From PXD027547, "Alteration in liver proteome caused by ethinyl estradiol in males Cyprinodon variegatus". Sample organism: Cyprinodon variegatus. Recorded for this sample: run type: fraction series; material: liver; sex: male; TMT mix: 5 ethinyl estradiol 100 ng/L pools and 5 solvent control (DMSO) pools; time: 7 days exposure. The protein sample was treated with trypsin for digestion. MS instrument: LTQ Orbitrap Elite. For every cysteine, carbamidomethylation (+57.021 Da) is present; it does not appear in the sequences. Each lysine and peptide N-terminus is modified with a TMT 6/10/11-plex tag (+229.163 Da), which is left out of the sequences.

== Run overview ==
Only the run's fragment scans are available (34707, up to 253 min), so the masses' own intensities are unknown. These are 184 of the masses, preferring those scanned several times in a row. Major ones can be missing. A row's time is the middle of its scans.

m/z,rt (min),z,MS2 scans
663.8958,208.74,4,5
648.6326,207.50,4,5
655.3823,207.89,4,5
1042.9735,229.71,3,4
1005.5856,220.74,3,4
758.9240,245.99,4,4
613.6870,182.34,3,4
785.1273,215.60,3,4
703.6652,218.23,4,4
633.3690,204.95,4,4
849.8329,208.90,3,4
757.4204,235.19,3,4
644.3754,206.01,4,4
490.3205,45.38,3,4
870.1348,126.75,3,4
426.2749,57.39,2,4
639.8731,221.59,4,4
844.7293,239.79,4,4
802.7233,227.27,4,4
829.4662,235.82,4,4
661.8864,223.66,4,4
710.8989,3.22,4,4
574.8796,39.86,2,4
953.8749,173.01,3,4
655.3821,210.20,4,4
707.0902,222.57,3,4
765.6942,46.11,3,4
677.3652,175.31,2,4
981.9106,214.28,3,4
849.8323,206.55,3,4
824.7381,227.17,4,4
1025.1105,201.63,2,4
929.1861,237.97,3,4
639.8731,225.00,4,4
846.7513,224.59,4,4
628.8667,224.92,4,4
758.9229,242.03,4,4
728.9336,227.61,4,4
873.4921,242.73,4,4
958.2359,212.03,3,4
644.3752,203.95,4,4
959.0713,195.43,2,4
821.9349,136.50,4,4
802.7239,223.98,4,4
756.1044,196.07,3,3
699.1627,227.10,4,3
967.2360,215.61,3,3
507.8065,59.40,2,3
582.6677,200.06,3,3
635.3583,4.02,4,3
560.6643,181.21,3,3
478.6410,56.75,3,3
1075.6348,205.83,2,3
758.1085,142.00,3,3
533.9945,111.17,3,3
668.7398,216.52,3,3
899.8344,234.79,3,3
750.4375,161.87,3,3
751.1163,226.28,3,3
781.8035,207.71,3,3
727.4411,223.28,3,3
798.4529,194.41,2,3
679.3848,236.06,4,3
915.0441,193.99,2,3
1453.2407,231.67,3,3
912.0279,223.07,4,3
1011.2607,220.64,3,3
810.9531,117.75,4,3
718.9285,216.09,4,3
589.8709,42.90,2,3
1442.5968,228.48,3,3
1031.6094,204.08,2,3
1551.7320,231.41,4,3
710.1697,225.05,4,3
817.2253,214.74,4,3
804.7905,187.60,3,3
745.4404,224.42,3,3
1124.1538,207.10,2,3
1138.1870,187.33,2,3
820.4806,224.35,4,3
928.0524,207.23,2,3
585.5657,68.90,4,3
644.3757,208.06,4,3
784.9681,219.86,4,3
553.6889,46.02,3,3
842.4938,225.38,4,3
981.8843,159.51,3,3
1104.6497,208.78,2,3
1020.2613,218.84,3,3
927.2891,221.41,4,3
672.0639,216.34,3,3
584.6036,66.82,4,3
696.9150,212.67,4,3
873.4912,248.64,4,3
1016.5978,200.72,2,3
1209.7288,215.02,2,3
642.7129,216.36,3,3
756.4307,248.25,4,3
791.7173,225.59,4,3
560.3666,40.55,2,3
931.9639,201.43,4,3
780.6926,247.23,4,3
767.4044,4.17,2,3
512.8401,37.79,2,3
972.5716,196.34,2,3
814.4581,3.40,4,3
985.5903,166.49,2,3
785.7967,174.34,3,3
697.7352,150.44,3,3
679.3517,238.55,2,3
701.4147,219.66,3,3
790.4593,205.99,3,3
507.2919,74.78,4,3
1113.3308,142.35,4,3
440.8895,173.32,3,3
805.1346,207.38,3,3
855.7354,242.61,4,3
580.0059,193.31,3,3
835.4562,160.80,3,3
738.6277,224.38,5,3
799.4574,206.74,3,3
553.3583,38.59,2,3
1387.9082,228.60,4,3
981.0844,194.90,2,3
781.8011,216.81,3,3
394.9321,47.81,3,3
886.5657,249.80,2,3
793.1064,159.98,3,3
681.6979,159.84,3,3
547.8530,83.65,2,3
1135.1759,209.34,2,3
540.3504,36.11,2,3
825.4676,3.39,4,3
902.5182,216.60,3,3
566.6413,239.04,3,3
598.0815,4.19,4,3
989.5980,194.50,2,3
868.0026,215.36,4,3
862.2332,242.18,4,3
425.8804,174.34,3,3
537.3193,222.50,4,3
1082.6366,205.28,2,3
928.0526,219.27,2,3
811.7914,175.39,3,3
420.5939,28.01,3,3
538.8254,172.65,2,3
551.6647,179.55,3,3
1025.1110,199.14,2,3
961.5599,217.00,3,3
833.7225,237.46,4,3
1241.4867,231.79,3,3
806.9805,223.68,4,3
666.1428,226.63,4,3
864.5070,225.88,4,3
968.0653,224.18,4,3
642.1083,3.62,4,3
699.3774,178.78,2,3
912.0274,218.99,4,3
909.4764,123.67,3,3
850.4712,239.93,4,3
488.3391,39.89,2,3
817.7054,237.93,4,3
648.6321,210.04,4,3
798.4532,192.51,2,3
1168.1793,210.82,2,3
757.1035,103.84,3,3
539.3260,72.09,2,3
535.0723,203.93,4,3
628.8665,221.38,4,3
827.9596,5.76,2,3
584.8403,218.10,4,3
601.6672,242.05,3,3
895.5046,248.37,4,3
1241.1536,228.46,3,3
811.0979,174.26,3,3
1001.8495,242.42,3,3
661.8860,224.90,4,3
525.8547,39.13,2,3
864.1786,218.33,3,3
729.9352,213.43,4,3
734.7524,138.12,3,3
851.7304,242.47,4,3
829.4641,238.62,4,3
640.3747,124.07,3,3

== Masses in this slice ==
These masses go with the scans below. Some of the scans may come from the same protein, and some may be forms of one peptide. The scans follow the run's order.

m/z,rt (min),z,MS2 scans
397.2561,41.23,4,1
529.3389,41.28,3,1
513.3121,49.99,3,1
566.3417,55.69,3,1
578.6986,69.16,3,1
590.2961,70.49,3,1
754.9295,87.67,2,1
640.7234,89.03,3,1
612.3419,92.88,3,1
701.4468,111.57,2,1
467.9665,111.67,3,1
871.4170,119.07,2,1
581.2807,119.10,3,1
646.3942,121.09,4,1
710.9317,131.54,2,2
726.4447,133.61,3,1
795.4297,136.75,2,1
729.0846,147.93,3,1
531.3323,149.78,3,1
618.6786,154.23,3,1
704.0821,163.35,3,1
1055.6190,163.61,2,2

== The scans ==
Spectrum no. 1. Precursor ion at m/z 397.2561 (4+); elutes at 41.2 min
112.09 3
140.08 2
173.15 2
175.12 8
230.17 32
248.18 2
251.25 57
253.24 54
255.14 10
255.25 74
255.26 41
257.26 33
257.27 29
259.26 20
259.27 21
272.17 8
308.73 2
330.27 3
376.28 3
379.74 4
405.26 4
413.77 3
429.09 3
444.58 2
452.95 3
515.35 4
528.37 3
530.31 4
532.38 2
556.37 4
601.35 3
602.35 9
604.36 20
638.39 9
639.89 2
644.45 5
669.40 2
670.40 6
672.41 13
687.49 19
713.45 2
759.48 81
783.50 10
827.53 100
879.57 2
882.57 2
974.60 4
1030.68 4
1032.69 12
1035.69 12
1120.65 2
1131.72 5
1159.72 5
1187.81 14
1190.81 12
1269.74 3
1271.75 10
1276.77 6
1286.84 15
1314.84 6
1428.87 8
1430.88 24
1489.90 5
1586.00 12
Interpreted peaks: 175.12 = y1 +R, 272.17 = y2 +P, 827.53 = y5 +PTK, 644.45 = b2 +GK, 759.48 = b3 +D, 1314.84 = b6 +PTK, 255.14 = y2-17, 713.45 = y4-17, 405.26 = y5-18^2, 1286.84 = a6, 1586.00 = precursor, 556.37 = int(PTK), 112.09 = imm(R-17), 230.17 = intact tag
Call: GKDPTKPR 95%
From: High mobility group protein B1-like (A0A3Q2CZM1)

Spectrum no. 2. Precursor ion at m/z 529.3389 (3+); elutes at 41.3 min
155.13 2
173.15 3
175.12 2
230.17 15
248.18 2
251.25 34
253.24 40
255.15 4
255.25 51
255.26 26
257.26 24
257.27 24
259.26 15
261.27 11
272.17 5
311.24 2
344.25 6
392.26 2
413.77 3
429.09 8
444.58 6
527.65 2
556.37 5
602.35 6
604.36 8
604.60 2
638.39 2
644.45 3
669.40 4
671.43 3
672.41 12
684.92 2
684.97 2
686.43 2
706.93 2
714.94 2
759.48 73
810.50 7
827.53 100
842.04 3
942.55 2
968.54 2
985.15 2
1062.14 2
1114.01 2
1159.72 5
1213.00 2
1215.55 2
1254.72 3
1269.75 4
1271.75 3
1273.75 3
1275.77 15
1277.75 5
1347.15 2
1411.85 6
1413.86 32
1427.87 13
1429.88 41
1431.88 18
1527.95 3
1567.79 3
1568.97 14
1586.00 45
The same neutral mass as scan 1, at another charge and at about the same time. The peaks in common include that scan's b2, b3, y1, y2 and y5.
Interpreted peaks: 175.12 = y1 +R, 272.17 = y2 +P, 827.53 = y5 +PTK, 942.55 = y6 +D, 644.45 = b2 +GK, 759.48 = b3 +D, 255.15 = y2-17, 810.50 = y5-17, 1586.00 = precursor, 556.37 = int(PTK), 230.17 = intact tag
Call: GKDPTKPR 90%
From: High mobility group protein B1-like (A0A3Q2CZM1)

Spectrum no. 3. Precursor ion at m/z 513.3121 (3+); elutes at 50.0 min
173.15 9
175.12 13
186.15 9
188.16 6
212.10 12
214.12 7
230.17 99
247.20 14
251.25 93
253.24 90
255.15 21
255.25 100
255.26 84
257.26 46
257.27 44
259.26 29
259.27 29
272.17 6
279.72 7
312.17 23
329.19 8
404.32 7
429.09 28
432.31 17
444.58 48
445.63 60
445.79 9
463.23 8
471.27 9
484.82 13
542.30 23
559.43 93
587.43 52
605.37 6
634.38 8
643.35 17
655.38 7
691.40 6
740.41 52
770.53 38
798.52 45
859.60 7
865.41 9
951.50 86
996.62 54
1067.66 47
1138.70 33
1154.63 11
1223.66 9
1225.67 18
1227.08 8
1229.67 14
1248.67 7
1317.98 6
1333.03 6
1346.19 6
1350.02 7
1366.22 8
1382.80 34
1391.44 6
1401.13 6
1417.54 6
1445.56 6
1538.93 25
Interpreted peaks: 175.12 = y1 +R, 272.17 = y2 +P, 329.19 = y3 +G, 471.27 = y5 +AA, 542.30 = y6 +A, 643.35 = y7 +T, 740.41 = y8 +P, 951.50 = y10 +PN, 587.43 = b1 +K, 798.52 = b3 +PN, 996.62 = b5 +PT, 1067.66 = b6 +A, 1138.70 = b7 +A, 605.37 = b8^2 +A, 255.15 = y2-17, 312.17 = y3-17, 559.43 = a1, 770.53 = a3, 214.12 = int(AAA), 230.17 = intact tag
Call: KPNPTAAAGPR 99%
From: LIM domain and actin-binding protein 1-like (A0A3Q2G8V0)

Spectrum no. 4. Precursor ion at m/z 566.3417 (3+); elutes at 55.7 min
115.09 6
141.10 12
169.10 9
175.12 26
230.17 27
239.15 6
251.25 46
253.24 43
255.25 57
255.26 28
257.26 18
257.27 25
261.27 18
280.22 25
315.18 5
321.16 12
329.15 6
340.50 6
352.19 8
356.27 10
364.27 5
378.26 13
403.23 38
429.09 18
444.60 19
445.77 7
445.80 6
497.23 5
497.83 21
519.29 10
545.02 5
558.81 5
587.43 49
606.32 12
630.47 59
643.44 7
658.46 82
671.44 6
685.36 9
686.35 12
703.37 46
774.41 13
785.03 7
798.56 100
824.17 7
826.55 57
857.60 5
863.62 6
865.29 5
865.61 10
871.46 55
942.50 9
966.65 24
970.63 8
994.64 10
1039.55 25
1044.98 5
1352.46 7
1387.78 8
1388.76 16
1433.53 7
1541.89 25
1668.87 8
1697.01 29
Interpreted peaks: 175.12 = y1 +R, 519.29 = y5, 606.32 = y6 +S, 703.37 = y7 +P, 352.19 = y7^2, 774.41 = y8 +A, 871.46 = y9 +P, 942.50 = y10 +A, 1039.55 = y11 +P, 587.43 = b1 +K, 658.46 = b2 +A, 378.26 = b3^2 +P, 826.55 = b4 +A, 994.64 = b6 +PA, 497.83 = b6^2, 685.36 = y7-18, 686.35 = y7-17, 630.47 = a2, 798.56 = a4, 966.65 = a6, 1697.01 = precursor, 141.10 = int(AP-28), 169.10 = int(AP), 329.15 = int(PSGS), 497.23 = int(PAPSGS), 230.17 = intact tag
Call: KAPAPAPSGSSLR 99%
From: LIM domain and actin-binding protein 1-like (A0A3Q2G8V0)

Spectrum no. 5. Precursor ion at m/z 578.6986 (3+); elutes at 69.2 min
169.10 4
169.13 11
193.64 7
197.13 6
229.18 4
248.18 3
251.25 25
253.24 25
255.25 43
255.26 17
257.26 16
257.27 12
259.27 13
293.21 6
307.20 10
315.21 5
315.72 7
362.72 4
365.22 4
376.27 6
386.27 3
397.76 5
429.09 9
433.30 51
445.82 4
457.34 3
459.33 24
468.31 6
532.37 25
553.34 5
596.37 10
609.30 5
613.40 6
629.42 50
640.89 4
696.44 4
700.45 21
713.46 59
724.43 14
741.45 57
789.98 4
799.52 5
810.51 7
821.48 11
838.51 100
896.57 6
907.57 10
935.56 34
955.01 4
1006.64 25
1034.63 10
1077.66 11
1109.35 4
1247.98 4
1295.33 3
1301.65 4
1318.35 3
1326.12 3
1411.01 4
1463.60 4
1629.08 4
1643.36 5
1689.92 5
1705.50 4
Interpreted peaks: 376.27 = y1 +K, 433.30 = y2 +G, 532.37 = y3 +V, 629.42 = y4 +P, 315.21 = y4^2, 700.45 = y5 +A, 799.52 = y6 +V, 896.57 = y7 +P, 386.27 = b1 +R, 193.64 = b1^2, 613.40 = b3 +VQ, 307.20 = b3^2, 741.45 = b4 +Q, 838.51 = b5 +P, 935.56 = b6 +P, 1034.63 = b7 +V, 553.34 = b8^2 +A, 468.31 = b2-17, 596.37 = b3-17, 724.43 = b4-17, 362.72 = b4-17^2, 821.48 = b5-17, 457.34 = a2, 713.46 = a4, 810.51 = a5, 907.57 = a6, 1006.64 = a7, 169.10 = int(AP), 169.13 = int(PV-28), 197.13 = int(PV), 365.22 = int(PPVA)
Call: RVQQPPVAPVGK 99%
From: LIM domain and actin-binding protein 1-like (A0A3Q2G8V0)

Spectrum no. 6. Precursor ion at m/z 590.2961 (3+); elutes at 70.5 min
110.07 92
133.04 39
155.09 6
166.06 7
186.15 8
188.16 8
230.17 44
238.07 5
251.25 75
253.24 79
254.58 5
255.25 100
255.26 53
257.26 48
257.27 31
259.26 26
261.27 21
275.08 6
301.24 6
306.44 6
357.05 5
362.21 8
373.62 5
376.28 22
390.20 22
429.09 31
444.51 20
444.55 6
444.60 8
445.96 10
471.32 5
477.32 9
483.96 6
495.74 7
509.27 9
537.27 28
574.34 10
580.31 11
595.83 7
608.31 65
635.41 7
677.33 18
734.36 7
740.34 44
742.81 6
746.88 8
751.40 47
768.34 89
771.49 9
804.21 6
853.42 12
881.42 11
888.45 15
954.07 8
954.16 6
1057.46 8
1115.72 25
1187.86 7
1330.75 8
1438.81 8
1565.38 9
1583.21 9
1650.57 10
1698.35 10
Interpreted peaks: 376.28 = y1 +K, 477.32 = y2 +T, 751.40 = y4 +CN, 888.45 = y5 +H, 390.20 = b1 +C, 537.27 = b2 +F, 608.31 = b3 +A, 768.34 = b4 +C, 881.42 = b5 +I, 574.34 = y3-17, 734.36 = y4-17, 362.21 = a1, 509.27 = a2, 580.31 = a3, 740.34 = a4, 853.42 = a5, 110.07 = imm(H), 133.04 = imm(C(cam)), 230.17 = intact tag
Call: CFACIHCNTK 99%
From: LIM domain and actin-binding protein 1-like (A0A3Q2G8V0)

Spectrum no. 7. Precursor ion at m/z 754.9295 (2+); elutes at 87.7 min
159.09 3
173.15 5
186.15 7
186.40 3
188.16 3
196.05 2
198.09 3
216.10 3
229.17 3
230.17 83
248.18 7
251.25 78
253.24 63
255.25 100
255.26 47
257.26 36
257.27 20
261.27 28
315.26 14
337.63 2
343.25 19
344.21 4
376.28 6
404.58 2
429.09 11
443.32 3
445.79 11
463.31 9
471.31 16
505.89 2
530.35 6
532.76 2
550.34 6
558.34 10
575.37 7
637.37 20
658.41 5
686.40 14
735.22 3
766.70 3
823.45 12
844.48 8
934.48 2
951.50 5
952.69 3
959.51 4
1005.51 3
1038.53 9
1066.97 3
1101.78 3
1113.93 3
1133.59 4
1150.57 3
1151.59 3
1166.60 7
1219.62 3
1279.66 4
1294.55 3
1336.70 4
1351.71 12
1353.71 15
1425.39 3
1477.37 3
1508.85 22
Interpreted peaks: 376.28 = y1 +K, 463.31 = y2 +S, 550.34 = y3 +S, 637.37 = y4 +S, 823.45 = y5 +W, 951.50 = y6 +Q, 1038.53 = y7 +S, 1166.60 = y8 +Q, 343.25 = b1 +L, 471.31 = b2 +Q, 558.34 = b3 +S, 686.40 = b4 +Q, 959.51 = b6 +WS, 934.48 = y6-17, 315.26 = a1, 443.32 = a2, 530.35 = a3, 658.41 = a4, 1508.85 = precursor, 159.09 = imm(W), 230.17 = intact tag
Call: LQSQWSSSK 99%
From: Bifunctional coenzyme A synthase (A0A3Q2DHN4)

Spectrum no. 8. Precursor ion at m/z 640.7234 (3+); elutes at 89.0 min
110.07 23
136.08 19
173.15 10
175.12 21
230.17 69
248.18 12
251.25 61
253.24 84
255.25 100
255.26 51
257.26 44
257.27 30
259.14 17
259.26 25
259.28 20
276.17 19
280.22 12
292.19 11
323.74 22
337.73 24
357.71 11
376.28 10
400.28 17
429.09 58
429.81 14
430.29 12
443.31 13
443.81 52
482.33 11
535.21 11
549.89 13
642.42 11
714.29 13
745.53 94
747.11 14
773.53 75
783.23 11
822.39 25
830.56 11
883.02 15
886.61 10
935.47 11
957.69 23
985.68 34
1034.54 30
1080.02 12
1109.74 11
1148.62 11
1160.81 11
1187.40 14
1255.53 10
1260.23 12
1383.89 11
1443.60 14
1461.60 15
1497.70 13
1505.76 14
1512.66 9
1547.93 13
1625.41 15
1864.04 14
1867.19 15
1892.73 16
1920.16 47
Interpreted peaks: 175.12 = y1 +R, 276.17 = y2 +T, 822.39 = y8, 935.47 = y9 +I, 1034.54 = y10 +V, 337.73 = b2^2 +KS, 773.53 = b3 +V, 886.61 = b4 +L, 443.81 = b4^2, 985.68 = b5 +V, 549.89 = b6^2 +I, 259.14 = y2-17, 745.53 = a3, 957.69 = a5, 1920.16 = precursor, 230.17 = intact tag
Call: KSVLVIGTTGTETR 99%
From: DNA-damage inducible protein 2 (A0A3Q2GPP2)

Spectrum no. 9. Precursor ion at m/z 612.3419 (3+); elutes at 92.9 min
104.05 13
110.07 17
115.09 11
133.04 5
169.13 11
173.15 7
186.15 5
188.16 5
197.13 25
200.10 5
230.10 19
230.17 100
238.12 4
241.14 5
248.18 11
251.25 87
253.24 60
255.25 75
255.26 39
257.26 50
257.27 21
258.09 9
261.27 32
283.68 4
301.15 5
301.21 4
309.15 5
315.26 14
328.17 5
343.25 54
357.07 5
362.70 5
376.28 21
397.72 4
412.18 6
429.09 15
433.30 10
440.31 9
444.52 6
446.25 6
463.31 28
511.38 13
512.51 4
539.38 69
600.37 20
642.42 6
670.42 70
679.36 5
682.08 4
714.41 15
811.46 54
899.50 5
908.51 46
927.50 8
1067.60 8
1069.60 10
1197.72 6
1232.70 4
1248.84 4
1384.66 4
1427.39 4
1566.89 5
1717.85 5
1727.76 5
Interpreted peaks: 376.28 = y1 +K, 463.31 = y2 +S, 600.37 = y3 +H, 714.41 = y4 +N, 811.46 = y5 +P, 908.51 = y6 +P, 343.25 = b1 +L, 440.31 = b2 +P, 539.38 = b3 +V, 670.42 = b4 +M, 927.50 = b6 +PC, 397.72 = y5-17^2, 446.25 = y6-17^2, 315.26 = a1, 511.38 = a3, 642.42 = a4, 899.50 = a6, 309.15 = int(PPN), 328.17 = int(PVM), 104.05 = imm(M), 110.07 = imm(H), 133.04 = imm(C(cam)), 230.17 = intact tag
Call: LPVMPCPPNHSK 99%
From: N-acetylneuraminate lyase (A0A3Q2EBP0)

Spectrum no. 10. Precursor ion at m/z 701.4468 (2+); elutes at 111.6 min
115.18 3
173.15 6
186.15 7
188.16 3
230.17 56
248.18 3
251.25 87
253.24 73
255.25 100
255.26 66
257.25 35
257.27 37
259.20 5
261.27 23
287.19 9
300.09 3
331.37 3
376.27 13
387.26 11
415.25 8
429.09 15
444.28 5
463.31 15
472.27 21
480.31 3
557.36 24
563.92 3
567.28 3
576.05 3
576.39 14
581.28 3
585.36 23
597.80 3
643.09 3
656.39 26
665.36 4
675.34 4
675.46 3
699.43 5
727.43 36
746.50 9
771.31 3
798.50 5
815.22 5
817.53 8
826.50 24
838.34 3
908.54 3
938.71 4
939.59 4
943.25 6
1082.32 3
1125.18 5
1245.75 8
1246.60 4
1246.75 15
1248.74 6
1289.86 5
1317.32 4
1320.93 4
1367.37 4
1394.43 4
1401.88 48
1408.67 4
Interpreted peaks: 376.27 = y1 +K, 463.31 = y2 +S, 576.39 = y3 +L, 675.46 = y4 +V, 746.50 = y5 +A, 817.53 = y6 +A, 287.19 = b1 +G, 415.25 = b2 +Q, 472.27 = b3 +G, 585.36 = b4 +I, 656.39 = b5 +A, 727.43 = b6 +A, 826.50 = b7 +V, 939.59 = b8 +L, 259.20 = a1, 387.26 = a2, 444.28 = a3, 557.36 = a4, 699.43 = a6, 798.50 = a7, 1401.88 = precursor, 230.17 = intact tag
Call: GQGIAAVLSK 99%
From: Protein NATD1 (A0A3Q2G7Z1)

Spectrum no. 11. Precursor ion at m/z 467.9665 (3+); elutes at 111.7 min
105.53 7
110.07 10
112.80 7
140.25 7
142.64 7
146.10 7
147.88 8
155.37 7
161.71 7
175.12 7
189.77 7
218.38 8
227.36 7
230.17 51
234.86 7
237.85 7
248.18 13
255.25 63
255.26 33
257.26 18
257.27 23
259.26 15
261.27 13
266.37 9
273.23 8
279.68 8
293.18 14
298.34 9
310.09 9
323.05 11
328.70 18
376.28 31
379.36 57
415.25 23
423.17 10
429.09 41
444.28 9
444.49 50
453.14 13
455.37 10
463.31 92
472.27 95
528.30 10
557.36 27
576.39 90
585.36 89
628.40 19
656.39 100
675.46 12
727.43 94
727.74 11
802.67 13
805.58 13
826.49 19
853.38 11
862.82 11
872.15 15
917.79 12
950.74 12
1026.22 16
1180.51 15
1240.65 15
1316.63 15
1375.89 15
The same neutral mass as scan 10, at another charge and at about the same time. The peaks in common include that scan's b4, b5, b6, b7, y1, y2, y3 and y4.
Interpreted peaks: 376.28 = y1 +K, 463.31 = y2 +S, 576.39 = y3 +L, 675.46 = y4 +V, 415.25 = b2 +GQ, 472.27 = b3 +G, 585.36 = b4 +I, 656.39 = b5 +A, 727.43 = b6 +A, 826.49 = b7 +V, 444.28 = a3, 557.36 = a4, 628.40 = a5, 230.17 = intact tag
Call: GQGIAAVLSK 99%
From: Protein NATD1 (A0A3Q2G7Z1)

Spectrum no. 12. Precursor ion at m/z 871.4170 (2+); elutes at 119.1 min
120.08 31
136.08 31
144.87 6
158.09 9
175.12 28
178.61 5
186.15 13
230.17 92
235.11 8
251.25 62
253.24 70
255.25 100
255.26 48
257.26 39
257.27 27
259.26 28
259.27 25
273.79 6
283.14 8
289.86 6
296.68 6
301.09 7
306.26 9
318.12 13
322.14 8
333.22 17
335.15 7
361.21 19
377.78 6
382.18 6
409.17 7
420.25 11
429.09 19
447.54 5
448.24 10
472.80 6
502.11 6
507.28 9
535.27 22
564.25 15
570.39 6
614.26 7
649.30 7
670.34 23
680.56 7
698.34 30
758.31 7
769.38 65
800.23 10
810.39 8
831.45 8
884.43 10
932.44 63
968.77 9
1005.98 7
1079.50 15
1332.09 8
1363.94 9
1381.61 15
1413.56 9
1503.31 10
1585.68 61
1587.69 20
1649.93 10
Interpreted peaks: 175.12 = y1 +R, 335.15 = y2 +C, 564.25 = y4 +QT, 810.39 = y6 +FV, 1381.61 = y11, 361.21 = b1 +M, 448.24 = b2 +S, 535.27 = b3 +S, 698.34 = b4 +Y, 769.38 = b5 +A, 932.44 = b6 +Y, 1079.50 = b7 +F, 158.09 = y1-17, 318.12 = y2-17, 333.22 = a1, 420.25 = a2, 507.28 = a3, 670.34 = a4, 322.14 = int(SYA), 382.18 = int(AYF), 409.17 = int(SSYA), 120.08 = imm(F), 136.08 = imm(Y), 230.17 = intact tag
Call: MSSYAYFVQTCR 99%
From: High mobility group protein B1-like (A0A3Q2CZM1)

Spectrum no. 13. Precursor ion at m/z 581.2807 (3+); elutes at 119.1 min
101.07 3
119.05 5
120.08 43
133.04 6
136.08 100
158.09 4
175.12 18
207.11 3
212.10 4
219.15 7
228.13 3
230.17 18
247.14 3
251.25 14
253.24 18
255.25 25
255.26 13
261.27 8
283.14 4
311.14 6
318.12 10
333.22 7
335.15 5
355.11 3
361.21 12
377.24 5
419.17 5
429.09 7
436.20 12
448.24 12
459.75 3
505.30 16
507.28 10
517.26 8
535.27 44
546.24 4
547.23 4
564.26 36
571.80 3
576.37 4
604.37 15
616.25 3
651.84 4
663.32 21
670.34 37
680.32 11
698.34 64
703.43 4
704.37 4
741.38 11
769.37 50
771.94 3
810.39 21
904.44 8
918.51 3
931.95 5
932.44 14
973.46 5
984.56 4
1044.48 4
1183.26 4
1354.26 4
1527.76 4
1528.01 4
The same neutral mass as scan 12, in a different charge state and at about the same time. The peaks in common include scan 12's b3, b4, b5, b6, y1, y2, y4 and y6.
Interpreted peaks: 175.12 = y1 +R, 335.15 = y2 +C, 436.20 = y3 +T, 564.26 = y4 +Q, 663.32 = y5 +V, 810.39 = y6 +F, 973.46 = y7 +Y, 1044.48 = y8 +A, 361.21 = b1 +M, 448.24 = b2 +S, 535.27 = b3 +S, 698.34 = b4 +Y, 769.37 = b5 +A, 932.44 = b6 +Y, 158.09 = y1-17, 318.12 = y2-17, 419.17 = y3-17, 546.24 = y4-18, 547.23 = y4-17, 517.26 = b3-18, 680.32 = b4-18, 333.22 = a1, 507.28 = a3, 670.34 = a4, 741.38 = a5, 904.44 = a6, 219.15 = int(FV-28), 228.13 = int(VQ), 247.14 = int(FV), 283.14 = int(YF-28), 311.14 = int(YF), 101.07 = imm(Q), 120.08 = imm(F), 133.04 = imm(C(cam)), 136.08 = imm(Y), 230.17 = intact tag
Call: MSSYAYFVQTCR 99%
From: High mobility group protein B1-like (A0A3Q2CZM1)

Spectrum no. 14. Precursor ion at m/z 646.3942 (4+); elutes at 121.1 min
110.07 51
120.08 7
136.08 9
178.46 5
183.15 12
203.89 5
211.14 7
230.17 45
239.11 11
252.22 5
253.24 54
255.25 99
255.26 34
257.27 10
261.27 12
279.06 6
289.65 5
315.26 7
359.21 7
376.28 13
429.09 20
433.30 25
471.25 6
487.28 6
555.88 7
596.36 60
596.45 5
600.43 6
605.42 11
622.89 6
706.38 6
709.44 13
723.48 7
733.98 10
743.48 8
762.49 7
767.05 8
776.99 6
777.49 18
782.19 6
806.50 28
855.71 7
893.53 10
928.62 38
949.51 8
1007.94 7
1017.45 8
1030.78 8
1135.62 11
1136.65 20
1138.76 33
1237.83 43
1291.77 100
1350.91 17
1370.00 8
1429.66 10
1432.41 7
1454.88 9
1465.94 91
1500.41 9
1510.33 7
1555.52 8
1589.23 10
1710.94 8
Interpreted peaks: 376.28 = y1 +K, 433.30 = y2 +G, 596.36 = y3 +Y, 709.44 = y4 +I, 806.50 = y5 +P, 893.53 = y6 +S, 359.21 = b1 +E, 928.62 = b4 +LVK, 1138.76 = b6 +PL, 1237.83 = b7 +V, 1350.91 = b8 +L, 1465.94 = b9 +D, 776.99 = b10^2 +S, 110.07 = imm(H), 136.08 = imm(Y), 230.17 = intact tag
Call: ELVKPLVLDSHSPIYGK 99%
From: Uncharacterized LOC107084528 (A0A3Q2DHT7)

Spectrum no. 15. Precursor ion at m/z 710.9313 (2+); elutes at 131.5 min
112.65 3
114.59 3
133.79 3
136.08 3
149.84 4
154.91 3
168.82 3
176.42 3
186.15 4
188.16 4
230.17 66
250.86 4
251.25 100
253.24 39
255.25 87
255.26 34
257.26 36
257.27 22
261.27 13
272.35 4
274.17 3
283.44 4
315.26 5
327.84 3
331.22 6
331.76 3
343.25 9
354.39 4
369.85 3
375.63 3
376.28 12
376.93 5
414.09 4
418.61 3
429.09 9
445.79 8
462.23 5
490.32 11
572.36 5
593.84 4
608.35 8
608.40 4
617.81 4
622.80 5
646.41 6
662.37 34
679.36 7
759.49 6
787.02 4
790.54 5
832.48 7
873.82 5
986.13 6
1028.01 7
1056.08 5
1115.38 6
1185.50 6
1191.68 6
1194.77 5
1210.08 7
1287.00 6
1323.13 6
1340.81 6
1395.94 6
Interpreted peaks: 376.28 = y1 +K, 490.32 = y2 +N, 646.41 = y4 +GV, 759.49 = y5 +I, 343.25 = b1 +L, 662.37 = b4 +GFD, 832.48 = b6 +IG, 572.36 = y3-17, 315.26 = a1, 230.17 = intact tag
Call: LGFDIGVNK 90%
From: N-acetylneuraminate lyase (A0A3Q2EBP0)

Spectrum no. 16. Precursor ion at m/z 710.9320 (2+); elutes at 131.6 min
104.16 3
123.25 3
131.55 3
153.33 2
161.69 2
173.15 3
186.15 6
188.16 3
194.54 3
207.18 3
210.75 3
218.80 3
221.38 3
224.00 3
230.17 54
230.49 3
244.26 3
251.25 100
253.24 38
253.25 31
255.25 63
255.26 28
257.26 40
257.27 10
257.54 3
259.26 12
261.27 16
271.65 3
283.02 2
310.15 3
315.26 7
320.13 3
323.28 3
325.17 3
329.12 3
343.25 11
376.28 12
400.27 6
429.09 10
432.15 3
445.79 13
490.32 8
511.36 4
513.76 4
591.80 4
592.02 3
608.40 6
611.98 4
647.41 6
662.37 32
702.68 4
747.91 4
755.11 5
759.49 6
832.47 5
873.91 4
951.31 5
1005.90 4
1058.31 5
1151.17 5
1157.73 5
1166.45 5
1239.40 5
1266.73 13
Same precursor as scan 15 and at about the same time. Shared peaks include scan 15's b1, b4, b6, y1, y2 and y5.
Interpreted peaks: 376.28 = y1 +K, 490.32 = y2 +N, 759.49 = y5 +IGV, 343.25 = b1 +L, 400.27 = b2 +G, 662.37 = b4 +FD, 832.47 = b6 +IG, 315.26 = a1, 230.17 = intact tag
Call: LGFDIGVNK 90%
From: N-acetylneuraminate lyase (A0A3Q2EBP0)

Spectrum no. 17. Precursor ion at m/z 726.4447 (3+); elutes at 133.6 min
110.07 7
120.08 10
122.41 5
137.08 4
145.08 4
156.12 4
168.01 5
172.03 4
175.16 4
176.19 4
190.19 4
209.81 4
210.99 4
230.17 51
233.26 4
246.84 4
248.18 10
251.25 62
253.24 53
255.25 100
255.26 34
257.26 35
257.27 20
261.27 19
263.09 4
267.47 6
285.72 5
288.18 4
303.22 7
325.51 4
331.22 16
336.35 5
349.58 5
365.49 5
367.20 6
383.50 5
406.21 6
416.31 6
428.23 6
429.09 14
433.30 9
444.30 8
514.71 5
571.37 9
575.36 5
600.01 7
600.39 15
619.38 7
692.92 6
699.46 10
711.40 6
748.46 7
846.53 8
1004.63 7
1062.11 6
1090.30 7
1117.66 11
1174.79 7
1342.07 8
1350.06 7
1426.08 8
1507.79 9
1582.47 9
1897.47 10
Interpreted peaks: 433.30 = y2 +GK, 1117.66 = y6, 331.22 = b1 +T, 444.30 = b2 +I, 600.39 = b4 +VG, 699.46 = b5 +V, 846.53 = b6 +F, 303.22 = a1, 416.31 = a2, 120.08 = imm(F), 230.17 = intact tag
Call: TIVGVFTIPDKDGK 80% or another sequence or form 20%
From: Uncharacterized protein (A0A3Q2E213), if the peptide is right

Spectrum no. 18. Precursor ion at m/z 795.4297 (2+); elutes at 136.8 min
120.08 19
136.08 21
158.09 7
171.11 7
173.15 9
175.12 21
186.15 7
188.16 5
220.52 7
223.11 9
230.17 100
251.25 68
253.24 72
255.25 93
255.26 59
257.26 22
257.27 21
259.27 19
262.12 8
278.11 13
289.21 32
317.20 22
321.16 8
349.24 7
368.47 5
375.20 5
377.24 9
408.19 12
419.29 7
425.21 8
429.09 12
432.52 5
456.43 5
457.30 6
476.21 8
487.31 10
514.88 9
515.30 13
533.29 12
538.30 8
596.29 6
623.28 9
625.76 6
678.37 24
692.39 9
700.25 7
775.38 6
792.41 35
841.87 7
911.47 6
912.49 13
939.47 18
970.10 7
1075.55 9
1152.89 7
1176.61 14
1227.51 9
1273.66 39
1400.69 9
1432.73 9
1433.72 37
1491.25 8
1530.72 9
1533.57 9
Interpreted peaks: 175.12 = y1 +R, 425.21 = y3 +SY, 538.30 = y4 +L, 912.49 = y7 +NFL, 1075.55 = y8 +Y, 1176.61 = y9 +T, 1273.66 = y10 +P, 317.20 = b1 +S, 515.30 = b3 +PT, 678.37 = b4 +Y, 792.41 = b5 +N, 939.47 = b6 +F, 158.09 = y1-17, 321.16 = y2-17, 408.19 = y3-17, 775.38 = b5-17, 289.21 = a1, 487.31 = a3, 375.20 = int(NFL), 476.21 = int(PTYN), 623.28 = int(PTYNF), 120.08 = imm(F), 136.08 = imm(Y), 230.17 = intact tag
Call: SPTYNFLLSYR 99%
From: Saxitoxin and tetrodotoxin-binding protein 1-like (A0A3Q2C8Y2)

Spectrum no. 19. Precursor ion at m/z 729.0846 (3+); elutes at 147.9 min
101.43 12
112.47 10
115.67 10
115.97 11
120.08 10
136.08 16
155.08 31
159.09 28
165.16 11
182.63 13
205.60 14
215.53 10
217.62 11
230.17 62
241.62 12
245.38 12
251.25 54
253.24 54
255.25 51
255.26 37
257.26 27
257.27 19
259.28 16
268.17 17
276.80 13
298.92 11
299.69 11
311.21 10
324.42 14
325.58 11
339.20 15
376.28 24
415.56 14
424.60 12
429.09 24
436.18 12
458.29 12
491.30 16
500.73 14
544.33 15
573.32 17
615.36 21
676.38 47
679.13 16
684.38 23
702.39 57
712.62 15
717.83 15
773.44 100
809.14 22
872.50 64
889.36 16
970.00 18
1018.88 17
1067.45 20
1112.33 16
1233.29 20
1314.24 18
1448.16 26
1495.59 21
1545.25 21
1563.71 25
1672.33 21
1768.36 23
Interpreted peaks: 376.28 = y1 +K, 491.30 = y2 +D, 676.38 = y4 +GQ, 544.33 = b3 +SVQ, 615.36 = b4 +A, 702.39 = b5 +S, 773.44 = b6 +A, 872.50 = b7 +V, 684.38 = b5-18, 268.17 = int(AVP), 339.20 = int(PGLA), 159.09 = imm(W), 230.17 = intact tag
Call: SVQASAVPGLALWGQDK 99%
From: Utrophin (A0A3Q2DWD5)

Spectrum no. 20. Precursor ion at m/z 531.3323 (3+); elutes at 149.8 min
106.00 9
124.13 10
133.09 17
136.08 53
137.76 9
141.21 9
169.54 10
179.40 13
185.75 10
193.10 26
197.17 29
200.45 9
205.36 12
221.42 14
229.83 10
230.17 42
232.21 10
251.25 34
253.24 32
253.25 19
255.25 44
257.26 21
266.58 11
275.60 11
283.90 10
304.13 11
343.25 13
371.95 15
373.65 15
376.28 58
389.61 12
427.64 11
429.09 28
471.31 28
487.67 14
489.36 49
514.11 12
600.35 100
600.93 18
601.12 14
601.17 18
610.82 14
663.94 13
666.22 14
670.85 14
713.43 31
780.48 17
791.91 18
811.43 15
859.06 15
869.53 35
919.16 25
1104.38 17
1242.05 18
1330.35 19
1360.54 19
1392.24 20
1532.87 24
Interpreted peaks: 376.28 = y1 +K, 489.36 = y2 +I, 780.48 = y5 +GYA, 343.25 = b1 +I, 471.31 = b2 +Q, 600.35 = b3 +E, 713.43 = b4 +L, 869.53 = b6 +VG, 136.08 = imm(Y), 230.17 = intact tag
Call: IQELVGYAIK 98%
From: N-acetylneuraminate lyase (A0A3Q2EBP0)

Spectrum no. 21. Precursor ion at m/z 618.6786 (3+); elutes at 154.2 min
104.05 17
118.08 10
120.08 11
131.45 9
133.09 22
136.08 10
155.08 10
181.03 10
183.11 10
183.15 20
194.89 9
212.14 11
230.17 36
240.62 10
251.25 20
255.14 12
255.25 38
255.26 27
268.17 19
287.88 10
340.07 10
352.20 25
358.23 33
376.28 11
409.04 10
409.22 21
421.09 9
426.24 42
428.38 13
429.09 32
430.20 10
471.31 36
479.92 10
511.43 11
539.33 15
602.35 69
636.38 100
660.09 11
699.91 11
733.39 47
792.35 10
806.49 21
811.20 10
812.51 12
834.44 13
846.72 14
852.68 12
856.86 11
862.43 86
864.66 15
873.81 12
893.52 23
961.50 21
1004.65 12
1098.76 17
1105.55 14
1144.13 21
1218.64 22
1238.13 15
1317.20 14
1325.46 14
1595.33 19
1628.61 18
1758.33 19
Interpreted peaks: 426.24 = y4, 539.33 = y5 +L, 636.38 = y6 +P, 806.49 = y8 +GL, 893.52 = y9 +S, 358.23 = b1 +Q, 471.31 = b2 +L, 602.35 = b3 +M, 733.39 = b4 +M, 862.43 = b5 +E, 961.50 = b6 +V, 1105.55 = b8 +SG, 1218.64 = b9 +L, 255.14 = y2-17, 352.20 = y3-17, 409.22 = y4-17, 834.44 = a5, 155.08 = int(GP), 268.17 = int(GLP), 104.05 = imm(M), 230.17 = intact tag
Call: QLMMEVSGLPLGPPR 99%
From: N-acetylneuraminate lyase (A0A3Q2EBP0)

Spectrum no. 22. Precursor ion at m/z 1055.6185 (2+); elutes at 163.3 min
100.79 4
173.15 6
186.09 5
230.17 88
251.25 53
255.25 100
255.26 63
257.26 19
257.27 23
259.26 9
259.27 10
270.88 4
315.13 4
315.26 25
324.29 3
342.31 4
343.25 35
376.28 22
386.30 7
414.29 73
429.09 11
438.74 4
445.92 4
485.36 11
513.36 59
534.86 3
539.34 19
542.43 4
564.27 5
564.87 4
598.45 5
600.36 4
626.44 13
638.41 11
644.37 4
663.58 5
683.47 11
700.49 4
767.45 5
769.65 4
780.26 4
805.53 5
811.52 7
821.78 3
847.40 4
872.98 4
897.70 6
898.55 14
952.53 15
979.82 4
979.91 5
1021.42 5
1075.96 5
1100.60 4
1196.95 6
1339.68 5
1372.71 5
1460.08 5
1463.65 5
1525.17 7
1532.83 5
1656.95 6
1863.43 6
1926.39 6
Interpreted peaks: 376.28 = y1 +K, 539.34 = y2 +Y, 638.41 = y3 +V, 767.45 = y4 +E, 952.53 = y6 +GQ, 343.25 = b1 +I, 414.29 = b2 +A, 513.36 = b3 +V, 626.44 = b4 +I, 683.47 = b5 +G, 811.52 = b6 +Q, 898.55 = b7 +S, 315.26 = a1, 386.30 = a2, 485.36 = a3, 598.45 = a4, 315.13 = int(GQE), 230.17 = intact tag
Call: IAVIGQSLFGQEVYK 99%
From: Uncharacterized protein (A0A3Q2E213)

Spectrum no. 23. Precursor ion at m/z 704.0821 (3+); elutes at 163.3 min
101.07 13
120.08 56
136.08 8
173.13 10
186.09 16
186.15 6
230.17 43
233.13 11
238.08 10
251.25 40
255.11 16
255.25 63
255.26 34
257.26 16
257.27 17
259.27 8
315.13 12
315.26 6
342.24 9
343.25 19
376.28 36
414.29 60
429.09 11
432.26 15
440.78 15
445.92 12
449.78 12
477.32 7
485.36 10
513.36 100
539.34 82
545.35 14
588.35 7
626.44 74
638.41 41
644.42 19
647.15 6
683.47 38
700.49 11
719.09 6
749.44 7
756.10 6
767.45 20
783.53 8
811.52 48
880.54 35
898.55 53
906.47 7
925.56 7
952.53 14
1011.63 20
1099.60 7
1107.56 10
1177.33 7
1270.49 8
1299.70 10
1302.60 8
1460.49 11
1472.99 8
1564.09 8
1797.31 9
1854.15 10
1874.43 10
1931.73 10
Same neutral mass as scan 22, at another charge and at about the same time. The peaks in common include that scan's b5, b6, b7, y1, y2, y3, y4 and y6.
Interpreted peaks: 376.28 = y1 +K, 539.34 = y2 +Y, 638.41 = y3 +V, 767.45 = y4 +E, 952.53 = y6 +GQ, 1099.60 = y7 +F, 1299.70 = y9 +SL, 343.25 = b1 +I, 414.29 = b2 +A, 513.36 = b3 +V, 626.44 = b4 +I, 683.47 = b5 +G, 811.52 = b6 +Q, 898.55 = b7 +S, 1011.63 = b8 +L, 749.44 = y4-18, 880.54 = b7-18, 315.26 = a1, 485.36 = a3, 783.53 = a6, 186.09 = int(GQ), 315.13 = int(GQE), 101.07 = imm(Q), 120.08 = imm(F), 136.08 = imm(Y), 230.17 = intact tag
Call: IAVIGQSLFGQEVYK 99%
From: Uncharacterized protein (A0A3Q2E213)

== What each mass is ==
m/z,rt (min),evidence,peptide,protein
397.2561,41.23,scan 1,GKDPTKPR,High mobility group protein B1-like (A0A3Q2CZM1)
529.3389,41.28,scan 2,GKDPTKPR,High mobility group protein B1-like (A0A3Q2CZM1)
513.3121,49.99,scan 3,KPNPTAAAGPR,LIM domain and actin-binding protein 1-like (A0A3Q2G8V0)
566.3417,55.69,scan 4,KAPAPAPSGSSLR,LIM domain and actin-binding protein 1-like (A0A3Q2G8V0)
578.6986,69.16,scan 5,RVQQPPVAPVGK,LIM domain and actin-binding protein 1-like (A0A3Q2G8V0)
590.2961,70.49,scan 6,CFACIHCNTK,LIM domain and actin-binding protein 1-like (A0A3Q2G8V0)
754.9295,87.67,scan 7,LQSQWSSSK,Bifunctional coenzyme A synthase (A0A3Q2DHN4)
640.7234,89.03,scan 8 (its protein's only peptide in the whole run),KSVLVIGTTGTETR,DNA-damage inducible protein 2 (A0A3Q2GPP2) (rests on one peptide)
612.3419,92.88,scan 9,LPVMPCPPNHSK,N-acetylneuraminate lyase (A0A3Q2EBP0)
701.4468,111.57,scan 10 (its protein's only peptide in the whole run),GQGIAAVLSK,Protein NATD1 (A0A3Q2G7Z1) (rests on one peptide)
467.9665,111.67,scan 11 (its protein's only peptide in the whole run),GQGIAAVLSK,Protein NATD1 (A0A3Q2G7Z1) (rests on one peptide)
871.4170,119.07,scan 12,MSSYAYFVQTCR,High mobility group protein B1-like (A0A3Q2CZM1)
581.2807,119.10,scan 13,MSSYAYFVQTCR,High mobility group protein B1-like (A0A3Q2CZM1)
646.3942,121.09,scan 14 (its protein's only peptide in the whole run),ELVKPLVLDSHSPIYGK,Uncharacterized LOC107084528 (A0A3Q2DHT7) (rests on one peptide)
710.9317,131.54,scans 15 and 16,LGFDIGVNK,N-acetylneuraminate lyase (A0A3Q2EBP0)
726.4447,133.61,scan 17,TIVGVFTIPDKDGK (uncertain),"Uncharacterized protein (A0A3Q2E213), if the peptide is right"
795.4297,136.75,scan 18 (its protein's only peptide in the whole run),SPTYNFLLSYR,Saxitoxin and tetrodotoxin-binding protein 1-like (A0A3Q2C8Y2) (rests on one peptide)
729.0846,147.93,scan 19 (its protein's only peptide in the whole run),SVQASAVPGLALWGQDK,Utrophin (A0A3Q2DWD5) (rests on one peptide)
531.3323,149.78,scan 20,IQELVGYAIK,N-acetylneuraminate lyase (A0A3Q2EBP0)
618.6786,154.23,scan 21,QLMMEVSGLPLGPPR,N-acetylneuraminate lyase (A0A3Q2EBP0)
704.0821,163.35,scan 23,IAVIGQSLFGQEVYK,Uncharacterized protein (A0A3Q2E213)
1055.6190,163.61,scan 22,IAVIGQSLFGQEVYK,Uncharacterized protein (A0A3Q2E213)

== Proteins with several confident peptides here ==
- Scans 1, 2, 12 and 13: 2 peptides of High mobility group protein B1-like (A0A3Q2CZM1). These scans cover residues 2-9 and 12-23 of its 201 residues.
- Scans 3, 4, 5 and 6: 4 peptides of LIM domain and actin-binding protein 1-like (A0A3Q2G8V0). These scans cover residues 86-98, 134-145, 318-327 and 521-531 of its 645 residues.
- Scans 9, 15, 16, 20 and 21: 4 peptides of N-acetylneuraminate lyase (A0A3Q2EBP0). These scans cover residues 249-294 of its 305 residues.